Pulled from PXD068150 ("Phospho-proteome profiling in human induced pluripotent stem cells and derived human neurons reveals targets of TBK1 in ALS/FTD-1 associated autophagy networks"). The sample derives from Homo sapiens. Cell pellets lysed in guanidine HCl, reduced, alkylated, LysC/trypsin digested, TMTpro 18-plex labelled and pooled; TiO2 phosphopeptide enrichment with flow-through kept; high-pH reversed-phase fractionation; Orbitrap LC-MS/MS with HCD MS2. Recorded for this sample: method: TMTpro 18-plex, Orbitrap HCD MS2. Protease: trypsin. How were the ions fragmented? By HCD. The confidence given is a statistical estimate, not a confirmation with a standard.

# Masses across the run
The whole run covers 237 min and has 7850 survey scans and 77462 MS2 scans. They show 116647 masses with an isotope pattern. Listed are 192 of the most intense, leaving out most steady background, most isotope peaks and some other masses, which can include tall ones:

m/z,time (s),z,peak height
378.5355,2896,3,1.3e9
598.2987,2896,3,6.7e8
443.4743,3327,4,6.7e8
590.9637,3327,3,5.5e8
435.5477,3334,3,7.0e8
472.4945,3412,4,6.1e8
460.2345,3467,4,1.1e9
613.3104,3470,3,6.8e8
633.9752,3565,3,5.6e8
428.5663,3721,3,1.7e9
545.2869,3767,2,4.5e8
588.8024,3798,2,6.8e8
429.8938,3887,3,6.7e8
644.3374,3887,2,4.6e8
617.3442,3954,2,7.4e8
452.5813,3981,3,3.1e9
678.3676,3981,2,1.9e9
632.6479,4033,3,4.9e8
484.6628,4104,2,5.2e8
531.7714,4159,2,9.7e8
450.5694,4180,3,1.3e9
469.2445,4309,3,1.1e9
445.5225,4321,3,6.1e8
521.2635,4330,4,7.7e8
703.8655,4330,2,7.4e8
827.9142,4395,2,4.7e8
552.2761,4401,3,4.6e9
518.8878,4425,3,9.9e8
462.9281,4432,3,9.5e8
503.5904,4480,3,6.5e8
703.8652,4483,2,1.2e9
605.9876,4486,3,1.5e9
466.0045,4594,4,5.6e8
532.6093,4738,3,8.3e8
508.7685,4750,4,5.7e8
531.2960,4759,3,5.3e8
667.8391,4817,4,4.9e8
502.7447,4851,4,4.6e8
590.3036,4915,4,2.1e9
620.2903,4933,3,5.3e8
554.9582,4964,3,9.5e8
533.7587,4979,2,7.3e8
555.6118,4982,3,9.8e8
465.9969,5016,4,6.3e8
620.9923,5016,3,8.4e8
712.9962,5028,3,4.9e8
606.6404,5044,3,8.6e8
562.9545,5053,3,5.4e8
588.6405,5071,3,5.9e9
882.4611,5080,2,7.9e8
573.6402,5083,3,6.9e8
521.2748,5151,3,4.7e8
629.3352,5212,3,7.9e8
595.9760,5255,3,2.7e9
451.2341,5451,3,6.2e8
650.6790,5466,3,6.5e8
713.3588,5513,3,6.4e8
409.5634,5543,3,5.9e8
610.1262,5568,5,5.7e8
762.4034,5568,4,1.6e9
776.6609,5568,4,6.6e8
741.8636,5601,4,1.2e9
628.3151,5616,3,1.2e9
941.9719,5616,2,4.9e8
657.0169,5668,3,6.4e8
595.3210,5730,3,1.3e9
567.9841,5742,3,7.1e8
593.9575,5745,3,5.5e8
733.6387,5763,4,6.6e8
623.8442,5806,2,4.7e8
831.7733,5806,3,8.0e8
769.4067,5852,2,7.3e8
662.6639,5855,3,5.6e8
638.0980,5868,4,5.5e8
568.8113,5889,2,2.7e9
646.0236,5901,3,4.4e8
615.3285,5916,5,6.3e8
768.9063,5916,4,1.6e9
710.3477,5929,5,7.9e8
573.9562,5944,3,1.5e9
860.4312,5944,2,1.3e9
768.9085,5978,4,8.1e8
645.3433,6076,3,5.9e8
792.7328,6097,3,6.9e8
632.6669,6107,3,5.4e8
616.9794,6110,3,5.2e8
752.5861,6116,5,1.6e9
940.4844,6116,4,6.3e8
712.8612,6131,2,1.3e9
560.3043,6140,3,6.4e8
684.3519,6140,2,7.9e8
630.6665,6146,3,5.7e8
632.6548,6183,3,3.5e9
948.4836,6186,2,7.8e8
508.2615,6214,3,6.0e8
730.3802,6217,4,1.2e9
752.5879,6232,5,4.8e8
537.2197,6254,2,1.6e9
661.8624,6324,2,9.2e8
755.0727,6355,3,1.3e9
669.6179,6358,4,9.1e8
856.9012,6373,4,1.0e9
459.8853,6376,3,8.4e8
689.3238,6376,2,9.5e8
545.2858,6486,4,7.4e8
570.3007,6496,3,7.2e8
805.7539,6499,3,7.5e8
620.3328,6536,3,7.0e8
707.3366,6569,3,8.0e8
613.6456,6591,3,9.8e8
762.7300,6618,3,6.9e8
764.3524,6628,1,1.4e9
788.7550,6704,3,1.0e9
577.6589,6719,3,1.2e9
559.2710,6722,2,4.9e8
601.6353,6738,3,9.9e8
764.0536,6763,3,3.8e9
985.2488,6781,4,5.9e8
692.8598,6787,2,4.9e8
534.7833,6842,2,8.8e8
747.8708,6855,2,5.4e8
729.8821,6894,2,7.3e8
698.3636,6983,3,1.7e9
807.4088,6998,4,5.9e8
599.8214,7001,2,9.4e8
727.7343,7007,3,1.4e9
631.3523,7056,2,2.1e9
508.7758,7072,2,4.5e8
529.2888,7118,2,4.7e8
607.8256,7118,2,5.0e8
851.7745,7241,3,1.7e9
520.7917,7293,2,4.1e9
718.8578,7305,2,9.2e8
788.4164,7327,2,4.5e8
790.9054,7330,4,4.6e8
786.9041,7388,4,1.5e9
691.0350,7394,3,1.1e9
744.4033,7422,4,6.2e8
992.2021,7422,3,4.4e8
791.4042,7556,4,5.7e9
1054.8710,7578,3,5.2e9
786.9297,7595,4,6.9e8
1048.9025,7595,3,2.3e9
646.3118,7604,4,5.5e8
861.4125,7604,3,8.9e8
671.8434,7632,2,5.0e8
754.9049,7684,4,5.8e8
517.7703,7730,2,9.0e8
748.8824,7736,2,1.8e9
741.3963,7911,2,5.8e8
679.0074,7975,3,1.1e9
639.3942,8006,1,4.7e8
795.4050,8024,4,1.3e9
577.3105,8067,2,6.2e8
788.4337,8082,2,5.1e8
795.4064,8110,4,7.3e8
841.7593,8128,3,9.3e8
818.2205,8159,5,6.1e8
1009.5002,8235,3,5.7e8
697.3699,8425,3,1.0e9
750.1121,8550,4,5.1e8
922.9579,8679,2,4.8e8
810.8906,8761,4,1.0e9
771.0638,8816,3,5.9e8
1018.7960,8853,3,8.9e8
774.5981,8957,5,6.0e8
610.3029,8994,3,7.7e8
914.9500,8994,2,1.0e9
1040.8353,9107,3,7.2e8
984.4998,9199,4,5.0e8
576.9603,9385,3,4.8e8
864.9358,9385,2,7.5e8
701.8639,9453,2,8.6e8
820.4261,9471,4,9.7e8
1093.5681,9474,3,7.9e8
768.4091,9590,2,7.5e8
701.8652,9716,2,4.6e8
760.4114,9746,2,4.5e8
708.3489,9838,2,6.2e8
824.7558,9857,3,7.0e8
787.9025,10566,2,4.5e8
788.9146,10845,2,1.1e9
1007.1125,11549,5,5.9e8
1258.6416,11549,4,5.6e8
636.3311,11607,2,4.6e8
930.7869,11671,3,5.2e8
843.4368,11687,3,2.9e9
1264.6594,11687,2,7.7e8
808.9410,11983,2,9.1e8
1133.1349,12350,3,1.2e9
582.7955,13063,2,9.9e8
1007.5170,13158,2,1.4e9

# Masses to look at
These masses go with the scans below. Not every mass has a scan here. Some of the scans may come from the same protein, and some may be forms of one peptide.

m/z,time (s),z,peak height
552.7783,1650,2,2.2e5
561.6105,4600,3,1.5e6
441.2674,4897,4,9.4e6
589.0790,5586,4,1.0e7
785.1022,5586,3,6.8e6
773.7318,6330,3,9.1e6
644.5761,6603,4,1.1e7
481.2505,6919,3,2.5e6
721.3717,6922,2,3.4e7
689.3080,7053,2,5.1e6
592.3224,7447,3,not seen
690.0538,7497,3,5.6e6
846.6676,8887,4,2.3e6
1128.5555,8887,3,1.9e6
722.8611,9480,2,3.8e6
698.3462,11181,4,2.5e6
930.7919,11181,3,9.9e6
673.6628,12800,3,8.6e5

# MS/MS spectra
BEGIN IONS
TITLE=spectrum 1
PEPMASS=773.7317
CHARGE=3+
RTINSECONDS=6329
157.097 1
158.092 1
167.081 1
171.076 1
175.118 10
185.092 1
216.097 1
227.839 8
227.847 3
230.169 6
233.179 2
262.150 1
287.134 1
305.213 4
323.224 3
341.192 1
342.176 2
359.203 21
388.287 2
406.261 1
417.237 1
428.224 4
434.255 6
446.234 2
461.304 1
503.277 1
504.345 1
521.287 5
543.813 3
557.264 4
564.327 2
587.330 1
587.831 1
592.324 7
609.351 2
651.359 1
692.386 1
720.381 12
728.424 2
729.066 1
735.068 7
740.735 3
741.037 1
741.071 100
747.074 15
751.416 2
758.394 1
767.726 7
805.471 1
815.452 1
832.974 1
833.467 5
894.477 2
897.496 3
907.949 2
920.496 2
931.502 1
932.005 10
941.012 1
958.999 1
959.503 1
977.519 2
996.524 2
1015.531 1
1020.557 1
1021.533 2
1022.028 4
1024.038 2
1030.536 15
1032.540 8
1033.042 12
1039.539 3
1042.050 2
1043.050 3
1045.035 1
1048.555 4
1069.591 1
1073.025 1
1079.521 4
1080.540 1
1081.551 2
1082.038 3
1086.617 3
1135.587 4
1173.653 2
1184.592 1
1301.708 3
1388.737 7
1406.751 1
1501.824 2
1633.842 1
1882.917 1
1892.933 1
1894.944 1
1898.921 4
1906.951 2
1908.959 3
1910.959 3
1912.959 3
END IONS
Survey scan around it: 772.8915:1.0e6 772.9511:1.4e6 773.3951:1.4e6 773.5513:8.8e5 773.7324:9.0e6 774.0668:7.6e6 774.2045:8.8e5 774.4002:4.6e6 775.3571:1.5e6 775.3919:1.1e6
Ions assigned:
- 175.12: y(1) +R
- 262.15: y(2) +S
- 359.20: y(3) +P
- 1184.59: y(7)
- 434.26: b(1) +[+304.2071]-E
- 521.29: b(2) +S
- 592.32: b(3) +A
- 720.38: b(4) +Q
- 833.47: b(5) +L
- 920.50: b(6) +S
- 977.52: b(7) +G
- 1048.56: b(8) +A
- 1135.59: b(9) +S
- 832.97: b(11)(2+) +PK[+304.2071]
- 897.50: b(12)(2+) +E
- 1073.03: b(15)(2+) +S[+79.9663]PS
- 158.09: y(1)-17
- 341.19: y(3)-18
- 342.18: y(3)-17
- 428.22: y(4)-98
- 557.26: y(5)-98
- 1086.62: y(7)-98
- 543.81: y(7)-98(2+)
- 1173.65: y(8)-98
- 587.33: y(8)-98(2+)
- 1301.71: y(10)-98
- 651.36: y(10)-98(2+)
- 1388.74: y(11)-98
- 1501.82: y(12)-98
- 751.42: y(12)-98(2+)
- 894.48: y(15)-98(2+)
- 503.28: b(2)-18
- 815.45: b(5)-18
- 959.50: b(7)-18
- 1030.54: b(8)-18
- 932.01: b(13)-98(2+)
- 1024.04: b(15)-98(2+)
- 406.26: a(1)
- 564.33: a(3)
- 692.39: a(4)
- 805.47: a(5)
- 1020.56: a(8)
- 741.07: p-98(3+)
- 767.73: p-18(3+)
- 157.10: SP-28 internal
- 167.08: SP-18 internal
- 185.09: SP internal
- 216.10: SGA internal
- 287.13: SAQ internal
- 305.21: intact tag
- 587.83: y(8)-98(2+)+i
Rank 1: [+304.2071]-ESAQLSGASPK[+304.2071]ES[+79.9663]PSR (99%)
From: Dapper homolog 1 (DACT1, Q9NYF0)

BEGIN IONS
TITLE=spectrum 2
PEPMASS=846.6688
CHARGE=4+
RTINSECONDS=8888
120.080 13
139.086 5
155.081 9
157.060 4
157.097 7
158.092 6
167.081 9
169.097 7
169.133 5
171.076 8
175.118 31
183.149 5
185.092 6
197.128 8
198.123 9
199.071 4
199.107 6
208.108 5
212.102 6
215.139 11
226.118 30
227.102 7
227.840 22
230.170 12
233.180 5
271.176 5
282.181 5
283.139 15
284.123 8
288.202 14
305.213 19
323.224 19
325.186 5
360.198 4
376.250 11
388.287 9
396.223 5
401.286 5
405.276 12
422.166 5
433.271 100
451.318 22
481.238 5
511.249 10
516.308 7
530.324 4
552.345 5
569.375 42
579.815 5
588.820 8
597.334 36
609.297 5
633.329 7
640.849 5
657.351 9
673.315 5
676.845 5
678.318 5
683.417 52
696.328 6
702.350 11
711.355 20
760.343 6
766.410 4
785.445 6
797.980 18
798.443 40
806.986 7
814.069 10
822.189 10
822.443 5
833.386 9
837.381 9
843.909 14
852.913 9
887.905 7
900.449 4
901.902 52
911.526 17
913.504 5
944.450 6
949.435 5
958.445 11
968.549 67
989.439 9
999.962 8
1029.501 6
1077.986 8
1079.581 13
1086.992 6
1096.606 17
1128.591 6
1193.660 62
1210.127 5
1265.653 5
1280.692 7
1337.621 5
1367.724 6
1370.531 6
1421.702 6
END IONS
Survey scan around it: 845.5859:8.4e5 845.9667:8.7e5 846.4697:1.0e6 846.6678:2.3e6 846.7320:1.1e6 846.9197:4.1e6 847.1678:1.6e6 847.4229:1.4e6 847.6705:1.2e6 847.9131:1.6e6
Ions assigned:
- 175.12: y(1) +R
- 288.20: y(2) +L
- 401.29: y(3) +L
- 569.38: y(5) +PA
- 683.42: y(6) +N
- 798.44: y(7) +D
- 911.53: y(8) +L
- 968.55: y(9) +G
- 1096.61: y(10) +Q
- 1193.66: y(11) +P
- 597.33: y(11)(2+)
- 1280.69: y(12) +S
- 640.85: y(12)(2+)
- 1367.72: y(13) +S
- 433.27: b(1) +[+304.2071]-Q
- 530.32: b(2) +P
- 785.45: b(5) +PGT
- 913.50: b(6) +Q
- 1128.59: b(8) +QS
- 1265.65: b(9) +H
- 633.33: b(9)(2+)
- 676.85: b(10)(2+) +S
- 760.34: b(11)(2+) +S[+79.9663]
- 837.38: b(13)(2+) +PG
- 901.90: b(14)(2+) +E
- 958.45: b(15)(2+) +I
- 158.09: y(1)-17
- 271.18: y(2)-17
- 552.35: y(5)-17
- 1079.58: y(10)-17
- 588.82: y(11)-17(2+)
- 1421.70: b(11)-98
- 711.36: b(11)-98(2+)
- 852.91: b(14)-98(2+)
- 949.44: b(15)-18(2+)
- 999.96: b(16)-18(2+)
- 1086.99: b(18)-18(2+)
- 405.28: a(1)
- 155.08: PG internal
- 157.10: SP-28 internal
- 167.08: SP-18 internal
- 169.10: PA internal
- 185.09: SP internal
- 197.13: IT-18 internal
- 198.12: PQ-28 internal
- 212.10: NP internal
- 215.14: IT internal
- 226.12: PQ internal
- 282.18: PAL internal
- 283.14: PQG internal
- 284.12: PGE internal
- 396.22: PQGL internal
- 481.24: PPGTQ internal
- 511.25: PQGLD internal
- 609.30: PPGTQQ internal
- 305.21: intact tag
Rank 1: [+304.2071]-QPPGTQQSHSS[+79.9663]PGEITSSPQGLDNPALLR (90%) or [+304.2071]-QPPGTQQSHS[+79.9663]SPGEITSSPQGLDNPALLR (5%)
The peaks do not settle the modification site.
From: Protein DDI1 homolog 2 (DDI2, Q5TDH0)

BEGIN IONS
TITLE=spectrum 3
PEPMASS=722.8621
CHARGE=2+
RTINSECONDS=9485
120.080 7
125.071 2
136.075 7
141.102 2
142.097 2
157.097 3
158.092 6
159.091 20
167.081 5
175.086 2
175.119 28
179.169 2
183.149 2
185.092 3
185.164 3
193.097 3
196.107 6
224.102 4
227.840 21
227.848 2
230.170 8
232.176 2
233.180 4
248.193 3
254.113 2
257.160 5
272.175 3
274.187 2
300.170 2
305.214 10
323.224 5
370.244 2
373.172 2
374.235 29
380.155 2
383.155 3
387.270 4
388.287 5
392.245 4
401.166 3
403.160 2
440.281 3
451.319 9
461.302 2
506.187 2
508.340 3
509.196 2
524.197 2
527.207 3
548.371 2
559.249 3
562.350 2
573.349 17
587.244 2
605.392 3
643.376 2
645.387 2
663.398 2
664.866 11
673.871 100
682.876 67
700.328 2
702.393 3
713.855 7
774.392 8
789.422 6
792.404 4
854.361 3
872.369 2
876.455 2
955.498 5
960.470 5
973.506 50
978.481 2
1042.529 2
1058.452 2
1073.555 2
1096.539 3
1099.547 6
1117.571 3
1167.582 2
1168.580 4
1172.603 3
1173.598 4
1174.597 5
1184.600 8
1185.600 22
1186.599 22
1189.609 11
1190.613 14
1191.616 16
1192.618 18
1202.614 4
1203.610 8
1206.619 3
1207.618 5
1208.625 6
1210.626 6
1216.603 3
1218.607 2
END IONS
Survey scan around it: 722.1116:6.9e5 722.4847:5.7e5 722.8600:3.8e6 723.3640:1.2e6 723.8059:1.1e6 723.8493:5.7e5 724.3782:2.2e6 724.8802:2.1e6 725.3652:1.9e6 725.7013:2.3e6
Ions assigned:
- 175.12: y(1) +R
- 274.19: y(2) +V
- 387.27: y(3) +L
- 573.35: y(4) +W
- 702.39: y(5) +E
- 789.42: y(6) +S
- 876.46: y(7) +S
- 973.51: y(8) +P
- 872.37: b(5)
- 1058.45: b(6) +W
- 158.09: y(1)-17
- 257.16: y(2)-17
- 370.24: y(3)-17
- 955.50: y(8)-18
- 774.39: b(5)-98
- 854.36: b(5)-18
- 960.47: b(6)-98
- 1073.56: b(7)-98
- 673.87: p-98(2+)
- 713.86: p-18(2+)
- 401.17: PSSE internal
- 403.16: SEW internal
- 587.24: PSSEW internal
- 700.33: PSSEWL internal
- 159.09: W immonium
- 305.21: intact tag
Rank 1: [+304.2071]-S[+79.9663]PSSEWLVR (99%)
From: G patch domain-containing protein 2-like (GPATCH2L, Q9NWQ4)

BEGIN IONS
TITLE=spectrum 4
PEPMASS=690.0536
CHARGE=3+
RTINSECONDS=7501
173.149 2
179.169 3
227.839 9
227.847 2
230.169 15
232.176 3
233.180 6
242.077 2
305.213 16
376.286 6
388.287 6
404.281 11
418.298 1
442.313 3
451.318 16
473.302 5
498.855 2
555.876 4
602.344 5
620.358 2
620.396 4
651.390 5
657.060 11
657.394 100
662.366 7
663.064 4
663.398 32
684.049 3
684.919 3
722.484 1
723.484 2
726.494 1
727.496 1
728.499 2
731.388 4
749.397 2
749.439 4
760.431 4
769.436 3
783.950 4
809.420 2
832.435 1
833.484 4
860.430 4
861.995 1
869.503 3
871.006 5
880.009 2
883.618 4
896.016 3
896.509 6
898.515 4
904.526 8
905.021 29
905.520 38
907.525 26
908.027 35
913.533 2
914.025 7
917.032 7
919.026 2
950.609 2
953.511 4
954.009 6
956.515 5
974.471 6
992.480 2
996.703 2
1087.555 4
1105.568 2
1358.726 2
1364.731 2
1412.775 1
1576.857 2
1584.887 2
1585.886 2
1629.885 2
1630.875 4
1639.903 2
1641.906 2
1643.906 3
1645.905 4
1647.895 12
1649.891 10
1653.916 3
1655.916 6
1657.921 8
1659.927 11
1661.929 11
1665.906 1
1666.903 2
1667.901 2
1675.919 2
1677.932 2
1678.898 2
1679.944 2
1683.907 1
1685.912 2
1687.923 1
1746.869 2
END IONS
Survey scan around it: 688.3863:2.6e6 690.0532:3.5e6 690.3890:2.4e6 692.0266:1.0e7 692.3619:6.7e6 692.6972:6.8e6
Ions assigned:
- 451.32: y(1) +K[+304.2071]
- 883.62: y(2) +K[+304.2071]
- 442.31: y(2)(2+)
- 996.70: y(3) +L
- 498.86: y(3)(2+)
- 555.88: y(4)(2+) +N
- 620.40: y(5)(2+) +E
- 684.92: y(6)(2+) +E
- 749.44: y(7)(2+) +E
- 404.28: b(1) +[+304.2071]-V
- 809.42: b(8)(2+)
- 783.95: y(8)-98(2+)
- 473.30: b(2)-98
- 602.34: b(3)-98
- 731.39: b(4)-98
- 860.43: b(5)-98
- 974.47: b(6)-98
- 1087.56: b(7)-98
- 760.43: b(8)-98(2+)
- 376.29: a(1)
- 657.39: p-98(3+)
- 684.05: p-18(3+)
- 305.21: intact tag
Rank 1: [+304.2071]-VS[+79.9663]EEENLK[+304.2071]K[+304.2071] (99%)
From: RRP15-like protein (RRP15, Q9Y3B9)

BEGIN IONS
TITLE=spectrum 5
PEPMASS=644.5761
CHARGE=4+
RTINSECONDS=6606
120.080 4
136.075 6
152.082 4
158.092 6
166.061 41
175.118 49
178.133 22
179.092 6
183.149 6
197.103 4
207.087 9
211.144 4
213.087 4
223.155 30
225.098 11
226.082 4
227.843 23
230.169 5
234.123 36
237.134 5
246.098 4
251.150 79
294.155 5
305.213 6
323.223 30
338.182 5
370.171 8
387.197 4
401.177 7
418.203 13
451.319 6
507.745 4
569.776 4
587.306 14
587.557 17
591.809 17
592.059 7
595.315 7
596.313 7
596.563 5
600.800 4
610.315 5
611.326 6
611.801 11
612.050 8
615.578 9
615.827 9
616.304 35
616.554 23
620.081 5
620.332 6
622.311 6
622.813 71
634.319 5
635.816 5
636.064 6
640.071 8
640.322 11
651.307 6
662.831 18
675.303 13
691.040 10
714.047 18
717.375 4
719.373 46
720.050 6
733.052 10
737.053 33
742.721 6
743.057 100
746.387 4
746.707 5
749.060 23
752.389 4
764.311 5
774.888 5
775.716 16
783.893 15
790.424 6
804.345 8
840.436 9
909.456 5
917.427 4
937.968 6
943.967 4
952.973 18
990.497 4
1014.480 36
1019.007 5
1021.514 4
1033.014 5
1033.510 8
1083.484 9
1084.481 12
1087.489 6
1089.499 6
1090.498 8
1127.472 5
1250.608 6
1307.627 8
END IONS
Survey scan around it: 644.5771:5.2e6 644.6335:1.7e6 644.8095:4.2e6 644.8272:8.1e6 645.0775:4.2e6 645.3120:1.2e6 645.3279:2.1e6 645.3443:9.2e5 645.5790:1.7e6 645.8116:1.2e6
Ions assigned:
- 175.12: y(1) +R
- 418.20: y(3) +NE
- 675.30: y(5) +QE
- 804.35: y(6) +E
- 917.43: y(7) +L
- 1014.48: y(8) +P
- 507.75: y(8)(2+)
- 634.32: y(10)(2+) +PR
- 662.83: y(11)(2+) +G
- 719.37: y(12)(2+) +L
- 783.89: y(13)(2+) +E
- 840.44: y(14)(2+) +L
- 569.78: b(7)(2+)
- 158.09: y(1)-17
- 401.18: y(3)-17
- 1250.61: y(10)-17
- 1307.63: y(11)-17
- 774.89: y(13)-18(2+)
- 620.08: p-98(4+)
- 640.07: p-18(4+)
- 640.32: p-17(4+)
- 305.21: intact tag
- 620.33: p-98(4+)+i
Rank 1: [+304.2071]-LHS[+79.9663]SSLELGPRPLEQENER (65%) or [+304.2071]-LHSS[+79.9663]SLELGPRPLEQENER (20%) or [+304.2071]-LHSSS[+79.9663]LELGPRPLEQENER (15%)
The peaks do not settle the modification site.
From: Cerebellar degeneration-related protein 2-like (CDR2L, Q86X02)

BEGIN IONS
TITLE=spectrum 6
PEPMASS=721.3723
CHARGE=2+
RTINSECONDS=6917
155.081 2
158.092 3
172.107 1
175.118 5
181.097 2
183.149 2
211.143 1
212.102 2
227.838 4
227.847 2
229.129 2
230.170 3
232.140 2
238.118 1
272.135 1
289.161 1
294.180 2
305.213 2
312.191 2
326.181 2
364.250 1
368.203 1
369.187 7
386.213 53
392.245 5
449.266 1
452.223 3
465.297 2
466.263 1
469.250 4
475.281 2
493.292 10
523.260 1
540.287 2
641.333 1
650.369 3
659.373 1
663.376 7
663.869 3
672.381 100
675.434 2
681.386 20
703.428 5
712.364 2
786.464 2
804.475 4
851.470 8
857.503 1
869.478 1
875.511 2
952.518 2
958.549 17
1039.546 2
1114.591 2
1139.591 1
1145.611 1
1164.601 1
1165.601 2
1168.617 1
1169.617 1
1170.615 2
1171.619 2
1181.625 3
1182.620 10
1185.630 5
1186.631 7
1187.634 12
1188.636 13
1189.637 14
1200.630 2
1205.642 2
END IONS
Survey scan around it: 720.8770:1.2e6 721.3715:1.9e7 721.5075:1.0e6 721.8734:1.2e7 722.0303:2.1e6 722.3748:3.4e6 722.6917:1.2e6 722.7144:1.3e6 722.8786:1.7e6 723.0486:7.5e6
Ions assigned:
- 175.12: y(1) +R
- 232.14: y(2) +G
- 289.16: y(3) +G
- 386.21: y(4) +P
- 392.25: b(1) +[+304.2071]-S
- 493.29: b(2) +T
- 703.43: b(4) +PL
- 804.48: b(5) +T
- 875.51: b(6) +A
- 158.09: y(1)-17
- 272.14: y(3)-17
- 368.20: y(4)-18
- 369.19: y(4)-17
- 469.25: y(5)-98
- 540.29: y(6)-98
- 641.33: y(7)-98
- 851.47: y(9)-98
- 952.52: y(10)-98
- 475.28: b(2)-18
- 786.46: b(5)-18
- 857.50: b(6)-18
- 958.55: b(7)-98
- 364.25: a(1)
- 465.30: a(2)
- 675.43: a(4)
- 672.38: p-98(2+)
- 712.36: p-18(2+)
- 155.08: PG internal
- 183.15: PL-28 internal
- 211.14: PL internal
- 212.10: PGG internal
- 294.18: TPL-18 internal
- 312.19: TPL internal
- 305.21: intact tag
Rank 1: [+304.2071]-STPLTAT[+79.9663]PGGR (99%)
From: Vesicle transport through interaction with t-SNAREs homolog 1B (VTI1B, Q9UEU0)

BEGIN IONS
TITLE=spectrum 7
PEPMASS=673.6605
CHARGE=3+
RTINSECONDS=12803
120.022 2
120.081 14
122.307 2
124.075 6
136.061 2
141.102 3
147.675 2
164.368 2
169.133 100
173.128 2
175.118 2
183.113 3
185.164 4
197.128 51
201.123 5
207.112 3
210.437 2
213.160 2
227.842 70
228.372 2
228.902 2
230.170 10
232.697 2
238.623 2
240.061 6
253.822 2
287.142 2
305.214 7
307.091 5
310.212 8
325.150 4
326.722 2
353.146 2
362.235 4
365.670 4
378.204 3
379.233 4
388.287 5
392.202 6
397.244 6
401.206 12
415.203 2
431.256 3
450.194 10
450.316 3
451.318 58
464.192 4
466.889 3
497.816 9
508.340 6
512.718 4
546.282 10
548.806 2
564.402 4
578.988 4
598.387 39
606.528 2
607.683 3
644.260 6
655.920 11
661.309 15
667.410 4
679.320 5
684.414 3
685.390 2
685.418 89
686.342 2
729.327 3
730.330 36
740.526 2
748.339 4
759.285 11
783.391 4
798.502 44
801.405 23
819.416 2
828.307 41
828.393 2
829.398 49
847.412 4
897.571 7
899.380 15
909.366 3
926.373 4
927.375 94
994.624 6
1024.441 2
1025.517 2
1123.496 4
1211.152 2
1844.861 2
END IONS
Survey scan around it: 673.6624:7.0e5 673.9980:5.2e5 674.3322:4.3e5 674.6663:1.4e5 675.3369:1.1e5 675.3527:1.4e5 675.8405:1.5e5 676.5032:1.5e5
Ions assigned:
- 451.32: y(1) +K[+304.2071]
- 598.39: y(2) +F
- 685.42: y(3) +S
- 798.50: y(4) +I
- 897.57: y(5) +V
- 994.62: y(6) +P
- 497.82: y(6)(2+)
- 362.24: b(1) +[+304.2071]-G
- 644.26: b(3) +S[+79.9663]D
- 759.29: b(4) +D
- 667.41: y(3)-18
- 431.26: b(2)-98
- 546.28: b(3)-98
- 661.31: b(4)-98
- 828.31: b(5)-98
- 927.38: b(6)-98
- 1123.50: b(8)-98
- 169.13: VP-28 internal
- 173.13: IS-28 internal
- 183.11: IS-18 internal
- 185.16: VI-28 internal
- 197.13: VP internal
- 201.12: IS internal
- 213.16: VI internal
- 310.21: PVI internal
- 397.24: PVIS internal
- 120.08: F immonium
- 305.21: intact tag
Rank 1: [+304.2071]-GS[+79.9663]DDS[+79.9663]VPVISFK[+304.2071] (99%)
From: Ribosomal protein S6 kinase delta-1 (RPS6KC1, Q96S38)

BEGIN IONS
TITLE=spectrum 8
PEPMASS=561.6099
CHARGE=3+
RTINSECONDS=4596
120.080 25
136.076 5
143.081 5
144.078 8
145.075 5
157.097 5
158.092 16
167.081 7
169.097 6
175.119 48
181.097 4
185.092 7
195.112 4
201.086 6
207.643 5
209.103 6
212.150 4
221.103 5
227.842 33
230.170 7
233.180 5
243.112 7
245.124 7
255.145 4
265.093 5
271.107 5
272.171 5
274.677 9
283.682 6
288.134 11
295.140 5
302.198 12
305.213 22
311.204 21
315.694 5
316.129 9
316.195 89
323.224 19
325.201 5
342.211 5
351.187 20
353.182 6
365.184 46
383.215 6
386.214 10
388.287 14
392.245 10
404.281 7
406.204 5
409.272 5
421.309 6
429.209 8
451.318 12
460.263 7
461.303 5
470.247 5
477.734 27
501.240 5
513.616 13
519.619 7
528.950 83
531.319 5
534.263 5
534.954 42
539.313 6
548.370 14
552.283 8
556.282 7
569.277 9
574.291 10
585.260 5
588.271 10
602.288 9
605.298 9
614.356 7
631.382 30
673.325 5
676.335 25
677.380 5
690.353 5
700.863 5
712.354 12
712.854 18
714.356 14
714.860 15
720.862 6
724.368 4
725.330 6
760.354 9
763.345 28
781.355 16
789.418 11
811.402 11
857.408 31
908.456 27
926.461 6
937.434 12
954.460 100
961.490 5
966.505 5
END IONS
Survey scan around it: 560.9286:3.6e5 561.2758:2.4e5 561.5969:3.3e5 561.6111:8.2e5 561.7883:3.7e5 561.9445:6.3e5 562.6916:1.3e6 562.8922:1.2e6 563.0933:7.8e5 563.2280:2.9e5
Ions assigned: -
Rank 1: none found

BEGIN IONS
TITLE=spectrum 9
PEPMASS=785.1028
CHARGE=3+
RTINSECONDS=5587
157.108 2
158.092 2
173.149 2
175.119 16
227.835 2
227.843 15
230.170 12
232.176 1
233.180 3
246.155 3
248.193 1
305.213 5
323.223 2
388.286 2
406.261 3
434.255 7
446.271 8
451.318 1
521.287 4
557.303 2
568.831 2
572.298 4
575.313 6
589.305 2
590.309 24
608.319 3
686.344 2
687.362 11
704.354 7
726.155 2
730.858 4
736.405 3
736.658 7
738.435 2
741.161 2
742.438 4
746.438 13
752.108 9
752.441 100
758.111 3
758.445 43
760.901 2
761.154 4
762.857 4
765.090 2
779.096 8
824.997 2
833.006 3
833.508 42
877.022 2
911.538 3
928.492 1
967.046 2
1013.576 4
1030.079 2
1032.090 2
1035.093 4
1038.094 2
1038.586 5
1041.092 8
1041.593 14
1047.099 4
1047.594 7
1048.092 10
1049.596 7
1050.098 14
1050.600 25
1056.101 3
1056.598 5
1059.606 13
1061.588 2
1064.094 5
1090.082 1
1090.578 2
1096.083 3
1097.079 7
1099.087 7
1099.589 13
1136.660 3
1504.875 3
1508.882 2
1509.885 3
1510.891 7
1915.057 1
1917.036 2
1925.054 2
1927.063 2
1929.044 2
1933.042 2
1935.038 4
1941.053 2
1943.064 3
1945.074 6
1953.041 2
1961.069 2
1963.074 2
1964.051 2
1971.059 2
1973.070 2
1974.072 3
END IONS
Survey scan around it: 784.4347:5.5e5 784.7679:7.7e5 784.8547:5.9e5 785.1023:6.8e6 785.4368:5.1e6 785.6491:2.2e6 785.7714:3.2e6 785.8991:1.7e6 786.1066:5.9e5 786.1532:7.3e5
Ions assigned:
- 175.12: y(1) +R
- 246.16: y(2) +A
- 446.27: y(4) +TV
- 575.31: y(5) +E
- 704.35: y(6) +E
- 1136.66: y(7) +K[+304.2071]
- 568.83: y(7)(2+)
- 833.51: y(9)(2+) +PK[+304.2071]
- 434.26: b(1) +[+304.2071]-E
- 521.29: b(2) +S
- 1090.08: b(11)(2+)
- 157.11: y(1)-18
- 158.09: y(1)-17
- 557.30: y(5)-18
- 686.34: y(6)-18
- 825.00: y(9)-17(2+)
- 911.54: y(11)-98(2+)
- 590.31: b(3)-98
- 687.36: b(4)-98
- 406.26: a(1)
- 752.44: p-98(3+)
- 779.10: p-18(3+)
- 305.21: intact tag
- 1090.58: b(11)(2+)+i
Rank 1: [+304.2071]-ESS[+79.9663]PK[+304.2071]K[+304.2071]EETVAR (98%)
From: Male-specific lethal 1 homolog (MSL1, Q68DK7)

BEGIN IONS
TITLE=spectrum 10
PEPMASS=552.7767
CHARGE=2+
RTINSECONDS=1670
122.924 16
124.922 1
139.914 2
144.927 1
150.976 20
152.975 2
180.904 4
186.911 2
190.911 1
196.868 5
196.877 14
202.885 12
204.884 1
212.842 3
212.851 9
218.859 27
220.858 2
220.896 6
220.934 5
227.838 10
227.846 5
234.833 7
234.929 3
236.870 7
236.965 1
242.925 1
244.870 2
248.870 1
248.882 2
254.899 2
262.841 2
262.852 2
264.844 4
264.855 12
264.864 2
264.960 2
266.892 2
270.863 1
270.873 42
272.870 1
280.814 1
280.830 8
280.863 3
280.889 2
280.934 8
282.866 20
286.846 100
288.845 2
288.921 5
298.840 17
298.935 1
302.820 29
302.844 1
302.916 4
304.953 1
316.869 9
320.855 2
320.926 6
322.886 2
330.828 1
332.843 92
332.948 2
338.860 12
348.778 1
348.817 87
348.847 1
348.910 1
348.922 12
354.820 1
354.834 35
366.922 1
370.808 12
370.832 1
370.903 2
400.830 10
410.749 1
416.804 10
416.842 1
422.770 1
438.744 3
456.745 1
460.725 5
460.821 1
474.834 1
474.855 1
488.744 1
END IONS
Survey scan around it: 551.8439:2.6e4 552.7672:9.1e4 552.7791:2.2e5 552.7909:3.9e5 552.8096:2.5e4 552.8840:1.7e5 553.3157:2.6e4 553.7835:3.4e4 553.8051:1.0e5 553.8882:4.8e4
Ions assigned: -
Rank 1: unassigned

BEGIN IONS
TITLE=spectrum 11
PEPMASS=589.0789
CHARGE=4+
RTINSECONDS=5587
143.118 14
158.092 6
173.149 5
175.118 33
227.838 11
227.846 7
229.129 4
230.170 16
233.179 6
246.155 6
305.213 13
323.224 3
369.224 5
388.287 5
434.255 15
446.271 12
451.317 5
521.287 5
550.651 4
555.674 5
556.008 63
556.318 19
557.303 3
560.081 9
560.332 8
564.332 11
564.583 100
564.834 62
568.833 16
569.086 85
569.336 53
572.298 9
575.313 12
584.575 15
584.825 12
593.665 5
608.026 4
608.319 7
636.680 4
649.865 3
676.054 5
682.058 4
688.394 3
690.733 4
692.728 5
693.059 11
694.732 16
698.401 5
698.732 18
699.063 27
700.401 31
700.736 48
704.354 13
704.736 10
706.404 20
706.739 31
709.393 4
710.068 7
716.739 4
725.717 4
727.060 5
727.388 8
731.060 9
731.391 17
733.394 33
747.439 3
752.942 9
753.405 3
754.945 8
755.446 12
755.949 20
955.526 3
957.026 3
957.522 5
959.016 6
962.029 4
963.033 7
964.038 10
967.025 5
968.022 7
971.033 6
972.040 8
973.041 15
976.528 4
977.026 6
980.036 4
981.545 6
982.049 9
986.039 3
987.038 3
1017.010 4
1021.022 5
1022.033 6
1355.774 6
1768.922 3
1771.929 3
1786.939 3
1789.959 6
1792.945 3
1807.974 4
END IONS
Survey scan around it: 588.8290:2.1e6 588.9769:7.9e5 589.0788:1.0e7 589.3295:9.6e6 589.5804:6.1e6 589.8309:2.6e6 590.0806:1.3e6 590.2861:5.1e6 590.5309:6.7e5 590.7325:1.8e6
Same neutral mass as scan 9, at another charge and at about the same time. The peaks in common include that scan's b(1), b(2), y(1), y(2), y(4), y(5), y(6) and y(7)(2+).
Ions assigned:
- 175.12: y(1) +R
- 246.16: y(2) +A
- 446.27: y(4) +TV
- 575.31: y(5) +E
- 704.35: y(6) +E
- 568.83: y(7)(2+) +K[+304.2071]
- 556.01: y(9)(3+) +PK[+304.2071]
- 434.26: b(1) +[+304.2071]-E
- 521.29: b(2) +S
- 550.65: b(6)(3+)
- 593.67: b(7)(3+) +E
- 636.68: b(8)(3+) +E
- 727.06: b(11)(3+) +TVA
- 158.09: y(1)-17
- 229.13: y(2)-17
- 557.30: y(5)-18
- 560.33: b(5)-98(2+)
- 564.58: p-98(4+)
- 584.58: p-18(4+)
- 584.83: p-17(4+)
- 305.21: intact tag
- 564.83: p-98(4+)+i
- 727.39: b(11)(3+)+i
Rank 1: [+304.2071]-ESS[+79.9663]PK[+304.2071]K[+304.2071]EETVAR (98%)
From: Male-specific lethal 1 homolog (MSL1, Q68DK7)

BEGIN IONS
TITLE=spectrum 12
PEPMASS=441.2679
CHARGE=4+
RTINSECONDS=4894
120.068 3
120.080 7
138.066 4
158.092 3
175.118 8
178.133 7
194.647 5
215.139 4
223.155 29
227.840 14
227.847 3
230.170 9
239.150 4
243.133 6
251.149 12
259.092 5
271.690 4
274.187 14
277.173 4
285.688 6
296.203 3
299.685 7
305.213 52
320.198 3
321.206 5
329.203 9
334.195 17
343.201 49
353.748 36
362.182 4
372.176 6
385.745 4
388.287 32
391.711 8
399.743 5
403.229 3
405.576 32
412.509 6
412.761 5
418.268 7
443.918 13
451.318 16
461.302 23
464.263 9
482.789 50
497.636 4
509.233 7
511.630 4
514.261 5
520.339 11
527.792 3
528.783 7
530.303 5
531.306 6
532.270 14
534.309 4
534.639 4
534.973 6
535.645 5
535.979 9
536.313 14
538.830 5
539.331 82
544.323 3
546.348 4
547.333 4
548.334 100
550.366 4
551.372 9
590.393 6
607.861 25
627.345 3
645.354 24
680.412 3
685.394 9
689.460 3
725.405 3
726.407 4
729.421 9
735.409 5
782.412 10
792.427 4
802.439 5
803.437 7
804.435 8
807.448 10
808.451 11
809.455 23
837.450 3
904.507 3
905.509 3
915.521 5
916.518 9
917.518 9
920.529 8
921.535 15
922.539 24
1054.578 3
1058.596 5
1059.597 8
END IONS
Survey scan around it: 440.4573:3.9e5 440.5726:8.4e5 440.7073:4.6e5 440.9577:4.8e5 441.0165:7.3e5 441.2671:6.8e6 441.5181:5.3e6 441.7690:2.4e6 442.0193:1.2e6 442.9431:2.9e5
Ions assigned:
- 451.32: y(1) +K[+304.2071]
- 353.75: y(3)(2+) +VR
- 418.27: y(4)(2+) +E
- 482.79: y(5)(2+) +E
- 539.33: y(6)(2+) +I
- 607.86: y(7)(2+) +H
- 405.58: y(7)(3+)
- 412.51: y(8)(4+) +K[+304.2071]
- 548.33: b(2) +DK[+304.2071]
- 685.39: b(3) +H
- 343.20: b(3)(2+)
- 399.74: b(4)(2+) +I
- 464.26: b(5)(2+) +E
- 528.78: b(6)(2+) +E
- 590.39: y(2)-17
- 689.46: y(3)-17
- 531.31: b(2)-17
- 334.20: b(3)-18(2+)
- 520.34: a(2)
- 215.14: IE-28 internal
- 223.16: HI-28 internal
- 243.13: IE internal
- 251.15: HI internal
- 259.09: EE internal
- 372.18: IEE internal
- 509.23: HIEE internal
- 514.26: EEVR internal
- 305.21: intact tag
- 412.76: y(8)(4+)+i
Rank 1: DK[+304.2071]HIEEVRK[+304.2071] (99%)
From: Stathmin (STMN1, P16949)

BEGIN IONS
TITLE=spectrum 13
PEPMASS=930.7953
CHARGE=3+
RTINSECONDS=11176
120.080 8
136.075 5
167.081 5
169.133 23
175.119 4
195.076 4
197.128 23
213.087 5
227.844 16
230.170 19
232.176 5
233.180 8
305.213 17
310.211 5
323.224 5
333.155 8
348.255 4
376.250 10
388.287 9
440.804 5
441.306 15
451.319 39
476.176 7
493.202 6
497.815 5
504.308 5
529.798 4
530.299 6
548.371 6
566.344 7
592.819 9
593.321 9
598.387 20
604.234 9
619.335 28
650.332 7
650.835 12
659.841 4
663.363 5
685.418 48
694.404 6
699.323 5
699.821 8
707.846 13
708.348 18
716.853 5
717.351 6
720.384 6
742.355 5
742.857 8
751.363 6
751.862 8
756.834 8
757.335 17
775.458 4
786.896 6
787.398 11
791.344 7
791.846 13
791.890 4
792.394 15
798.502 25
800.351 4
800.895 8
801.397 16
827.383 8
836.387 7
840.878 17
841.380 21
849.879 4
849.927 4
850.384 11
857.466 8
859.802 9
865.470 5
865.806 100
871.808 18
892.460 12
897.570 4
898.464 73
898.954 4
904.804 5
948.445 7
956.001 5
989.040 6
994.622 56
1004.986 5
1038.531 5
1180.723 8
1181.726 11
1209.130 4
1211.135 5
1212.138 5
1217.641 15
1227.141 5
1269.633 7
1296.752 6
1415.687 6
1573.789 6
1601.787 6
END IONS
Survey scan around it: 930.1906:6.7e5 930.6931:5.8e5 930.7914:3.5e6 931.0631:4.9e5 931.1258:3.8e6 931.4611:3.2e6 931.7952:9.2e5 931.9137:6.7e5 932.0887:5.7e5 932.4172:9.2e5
Against scan 7, this peptide measures about 771.40 Da heavier. Recurring here: that scan's y(1), y(2), y(3), y(4), y(5), y(6) and y(6)(2+).
Ions assigned:
- 451.32: y(1) +K[+304.2071]
- 598.39: y(2) +F
- 685.42: y(3) +S
- 798.50: y(4) +I
- 897.57: y(5) +V
- 994.62: y(6) +P
- 497.82: y(6)(2+)
- 1180.72: y(8) +SV
- 376.25: b(1) +[+304.2071]-A
- 504.31: b(2) +Q
- 619.34: b(3) +D
- 720.38: b(4) +T
- 529.80: b(7)-98(2+)
- 699.32: b(10)-98(2+)
- 756.83: b(11)-98(2+)
- 800.35: b(12)-98(2+)
- 849.88: b(13)-98(2+)
- 348.26: a(1)
- 310.21: PVI internal
- 120.08: F immonium
- 305.21: intact tag
- 699.82: b(10)-98(2+)+i
- 1181.73: y(8)+i
Rank 1: [+304.2071]-AQDTIS[+79.9663]RGS[+79.9663]DDSVPVISFK[+304.2071] (90%)
From: Ribosomal protein S6 kinase delta-1 (RPS6KC1, Q96S38)

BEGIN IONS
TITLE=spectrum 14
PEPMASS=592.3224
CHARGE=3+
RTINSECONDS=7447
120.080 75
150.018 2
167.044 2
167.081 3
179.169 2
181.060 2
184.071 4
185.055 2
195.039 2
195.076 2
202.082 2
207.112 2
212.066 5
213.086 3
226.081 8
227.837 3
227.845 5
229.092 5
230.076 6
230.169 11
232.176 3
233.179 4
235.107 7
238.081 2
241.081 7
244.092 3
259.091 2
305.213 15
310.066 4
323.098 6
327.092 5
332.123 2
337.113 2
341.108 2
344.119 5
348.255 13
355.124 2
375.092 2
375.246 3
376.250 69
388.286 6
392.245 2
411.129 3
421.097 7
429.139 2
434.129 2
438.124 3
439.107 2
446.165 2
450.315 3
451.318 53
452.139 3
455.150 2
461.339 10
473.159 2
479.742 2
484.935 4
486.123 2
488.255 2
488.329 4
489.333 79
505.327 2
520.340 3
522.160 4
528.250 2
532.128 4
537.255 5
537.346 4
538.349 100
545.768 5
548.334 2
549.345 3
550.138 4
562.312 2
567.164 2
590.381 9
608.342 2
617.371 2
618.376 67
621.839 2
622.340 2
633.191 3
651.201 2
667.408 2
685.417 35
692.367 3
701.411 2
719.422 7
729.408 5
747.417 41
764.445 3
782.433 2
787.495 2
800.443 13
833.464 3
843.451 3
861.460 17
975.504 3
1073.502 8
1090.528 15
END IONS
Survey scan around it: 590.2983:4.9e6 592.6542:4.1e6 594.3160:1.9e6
Ions assigned:
- 451.32: y(1) +K[+304.2071]
- 538.35: y(2) +S
- 685.42: y(3) +F
- 800.44: y(4) +N[+0.9840]
- 376.25: b(1) +[+304.2071]-A
- 489.33: b(2) +I
- 618.38: b(3) +E
- 747.42: b(4) +E
- 861.46: b(5) +N
- 975.50: b(6) +N
- 1090.53: b(7) +N[+0.9840]
- 520.34: y(2)-18
- 667.41: y(3)-18
- 782.43: y(4)-18
- 729.41: b(4)-18
- 843.45: b(5)-18
- 1073.50: b(7)-17
- 348.26: a(1)
- 461.34: a(2)
- 590.38: a(3)
- 719.42: a(4)
- 833.46: a(5)
- 202.08: NN[+0.9840]-28 internal
- 207.11: FS-28 internal
- 226.08: EN-18 internal
- 229.09: NN internal
- 230.08: NN[+0.9840] internal
- 235.11: FS internal
- 241.08: EE-18 internal
- 244.09: EN internal
- 259.09: EE internal
- 344.12: NNN[+0.9840] internal
- 473.16: ENNN[+0.9840] internal
- 120.08: F immonium
- 305.21: intact tag
Rank 1: [+304.2071]-AIEENNN[+0.9840]FSK[+304.2071] (90%) or [+304.2071]-ALEENNN[+0.9840]FSK[+304.2071] (10%)
Mass alone cannot separate the I and L versions.
From: Stathmin (STMN1, P16949) (or a close relative)

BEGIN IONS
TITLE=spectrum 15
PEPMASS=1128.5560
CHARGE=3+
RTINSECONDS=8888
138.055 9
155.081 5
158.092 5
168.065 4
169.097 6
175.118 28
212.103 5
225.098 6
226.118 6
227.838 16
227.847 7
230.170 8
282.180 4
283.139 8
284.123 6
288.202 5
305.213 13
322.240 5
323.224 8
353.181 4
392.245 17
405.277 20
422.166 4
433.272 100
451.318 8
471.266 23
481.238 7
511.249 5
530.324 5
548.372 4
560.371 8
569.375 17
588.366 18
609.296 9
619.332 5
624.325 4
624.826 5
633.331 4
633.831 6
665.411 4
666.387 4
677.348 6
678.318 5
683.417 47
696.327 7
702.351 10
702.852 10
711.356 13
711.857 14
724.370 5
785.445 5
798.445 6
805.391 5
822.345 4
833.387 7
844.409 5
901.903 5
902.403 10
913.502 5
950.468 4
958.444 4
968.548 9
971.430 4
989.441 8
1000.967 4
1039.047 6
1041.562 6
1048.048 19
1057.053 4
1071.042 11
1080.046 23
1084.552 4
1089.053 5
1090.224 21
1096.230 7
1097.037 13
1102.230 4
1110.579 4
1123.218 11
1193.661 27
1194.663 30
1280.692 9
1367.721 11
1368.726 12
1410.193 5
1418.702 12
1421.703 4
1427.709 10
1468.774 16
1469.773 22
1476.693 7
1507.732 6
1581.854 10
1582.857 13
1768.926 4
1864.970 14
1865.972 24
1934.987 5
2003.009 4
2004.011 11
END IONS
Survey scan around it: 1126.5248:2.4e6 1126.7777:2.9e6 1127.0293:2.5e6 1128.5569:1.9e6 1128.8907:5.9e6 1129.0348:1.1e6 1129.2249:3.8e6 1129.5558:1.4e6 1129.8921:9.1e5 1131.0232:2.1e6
The same neutral mass as scan 2, in a different charge state and at about the same time. The peaks in common include scan 2's y(2), y(5), y(6), y(7), y(9), y(11), y(12) and y(13).
Ions assigned:
- 175.12: y(1) +R
- 288.20: y(2) +L
- 569.38: y(5) +PAL
- 683.42: y(6) +N
- 798.45: y(7) +D
- 968.55: y(9) +GL
- 1193.66: y(11) +PQ
- 1280.69: y(12) +S
- 1367.72: y(13) +S
- 1468.77: y(14) +T
- 1581.85: y(15) +I
- 1864.97: y(18) +PGE
- 433.27: b(1) +[+304.2071]-Q
- 530.32: b(2) +P
- 785.45: b(5) +PGT
- 913.50: b(6) +Q
- 1041.56: b(7) +Q
- 633.33: b(9)(2+) +SH
- 901.90: b(14)(2+)
- 958.44: b(15)(2+) +I
- 158.09: y(1)-17
- 666.39: b(4)-18
- 1110.58: b(8)-18
- 624.33: b(9)-18(2+)
- 1421.70: b(11)-98
- 711.36: b(11)-98(2+)
- 405.28: a(1)
- 282.18: PAL internal
- 283.14: PQG internal
- 284.12: PGE internal
- 353.18: PPGT internal
- 481.24: PPGTQ internal
- 511.25: PQGLD internal
- 609.30: PPGTQQ internal
- 305.21: intact tag
- 624.83: b(9)-18(2+)+i
- 633.83: b(9)(2+)+i
- 711.86: b(11)-98(2+)+i
- 902.40: b(14)(2+)+i
- 1194.66: y(11)+i
- 1368.73: y(13)+i
- 1469.77: y(14)+i
- 1582.86: y(15)+i
- 1865.97: y(18)+i
Rank 1: [+304.2071]-QPPGTQQSHSS[+79.9663]PGEITSSPQGLDNPALLR (65%) or [+304.2071]-QPPGTQQS[+79.9663]HSSPGEITSSPQGLDNPALLR (20%) or [+304.2071]-QPPGTQQSHS[+79.9663]SPGEITSSPQGLDNPALLR (10%)
The peaks do not settle the modification site.
From: Protein DDI1 homolog 2 (DDI2, Q5TDH0)

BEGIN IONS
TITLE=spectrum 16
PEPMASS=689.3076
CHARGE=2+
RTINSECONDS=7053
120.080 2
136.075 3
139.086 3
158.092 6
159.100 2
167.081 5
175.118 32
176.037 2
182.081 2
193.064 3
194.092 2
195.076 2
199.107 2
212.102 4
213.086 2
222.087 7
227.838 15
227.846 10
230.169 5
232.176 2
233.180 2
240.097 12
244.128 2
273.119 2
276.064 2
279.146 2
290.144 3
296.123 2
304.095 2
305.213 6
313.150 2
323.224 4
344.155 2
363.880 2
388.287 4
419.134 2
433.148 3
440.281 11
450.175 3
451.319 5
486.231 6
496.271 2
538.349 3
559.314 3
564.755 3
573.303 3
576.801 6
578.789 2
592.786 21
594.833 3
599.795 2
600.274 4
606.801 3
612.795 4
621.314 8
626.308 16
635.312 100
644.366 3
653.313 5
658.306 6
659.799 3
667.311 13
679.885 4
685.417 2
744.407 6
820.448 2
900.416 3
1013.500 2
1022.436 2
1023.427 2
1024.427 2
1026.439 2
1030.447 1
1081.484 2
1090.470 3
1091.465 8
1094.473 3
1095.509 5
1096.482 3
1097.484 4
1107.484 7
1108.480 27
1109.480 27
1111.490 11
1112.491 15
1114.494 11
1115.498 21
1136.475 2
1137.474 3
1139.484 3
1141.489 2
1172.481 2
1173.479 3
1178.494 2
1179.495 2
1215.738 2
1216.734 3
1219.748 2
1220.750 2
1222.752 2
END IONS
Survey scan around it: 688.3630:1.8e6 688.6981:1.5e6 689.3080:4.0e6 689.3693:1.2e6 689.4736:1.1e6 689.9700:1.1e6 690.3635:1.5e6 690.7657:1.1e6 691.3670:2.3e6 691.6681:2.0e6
Ions assigned: -
Rank 1: none found

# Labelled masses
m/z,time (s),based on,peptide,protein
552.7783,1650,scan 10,no label,-
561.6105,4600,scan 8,no label,-
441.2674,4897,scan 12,DK[+304.2071]HIEEVRK[+304.2071],STMN1
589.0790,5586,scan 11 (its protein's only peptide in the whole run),[+304.2071]-ESS[+79.9663]PK[+304.2071]K[+304.2071]EETVAR,MSL1 (rests on one peptide)
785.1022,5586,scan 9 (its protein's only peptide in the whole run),[+304.2071]-ESS[+79.9663]PK[+304.2071]K[+304.2071]EETVAR,MSL1 (rests on one peptide)
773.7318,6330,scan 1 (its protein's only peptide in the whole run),[+304.2071]-ESAQLSGASPK[+304.2071]ES[+79.9663]PSR,DACT1 (rests on one peptide)
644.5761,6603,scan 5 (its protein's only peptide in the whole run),[+304.2071]-LHS[+79.9663]SSLELGPRPLEQENER (site uncertain),CDR2L (rests on one peptide)
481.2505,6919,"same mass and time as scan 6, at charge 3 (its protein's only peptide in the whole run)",[+304.2071]-STPLTAT[+79.9663]PGGR,VTI1B (rests on one peptide)
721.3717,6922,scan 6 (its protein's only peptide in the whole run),[+304.2071]-STPLTAT[+79.9663]PGGR,VTI1B (rests on one peptide)
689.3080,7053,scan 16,no label,-
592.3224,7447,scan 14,[+304.2071]-AIEENNN[+0.9840]FSK[+304.2071],STMN1 (or a close relative)
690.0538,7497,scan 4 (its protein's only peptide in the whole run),[+304.2071]-VS[+79.9663]EEENLK[+304.2071]K[+304.2071],RRP15 (rests on one peptide)
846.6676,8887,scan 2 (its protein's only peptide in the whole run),[+304.2071]-QPPGTQQSHSS[+79.9663]PGEITSSPQGLDNPALLR (site uncertain),DDI2 (rests on one peptide)
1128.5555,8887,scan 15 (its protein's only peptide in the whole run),[+304.2071]-QPPGTQQSHSS[+79.9663]PGEITSSPQGLDNPALLR (site uncertain),DDI2 (rests on one peptide)
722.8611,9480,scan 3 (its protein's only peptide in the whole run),[+304.2071]-S[+79.9663]PSSEWLVR,GPATCH2L (rests on one peptide)
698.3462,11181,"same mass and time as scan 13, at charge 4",[+304.2071]-AQDTIS[+79.9663]RGS[+79.9663]DDSVPVISFK[+304.2071],RPS6KC1
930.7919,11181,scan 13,[+304.2071]-AQDTIS[+79.9663]RGS[+79.9663]DDSVPVISFK[+304.2071],RPS6KC1
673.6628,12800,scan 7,[+304.2071]-GS[+79.9663]DDS[+79.9663]VPVISFK[+304.2071],RPS6KC1

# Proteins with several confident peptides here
- Scans 7 and 13: 2 peptides of Ribosomal protein S6 kinase delta-1 (RPS6KC1, Q96S38). These scans cover residues 656-674 of its 1066 residues.
- Scans 12 and 14: 2 peptides of Stathmin (STMN1, P16949). These scans cover residues 86-95 and 127-135 of its 149 residues. 1 of the peptides could also come from a close relative.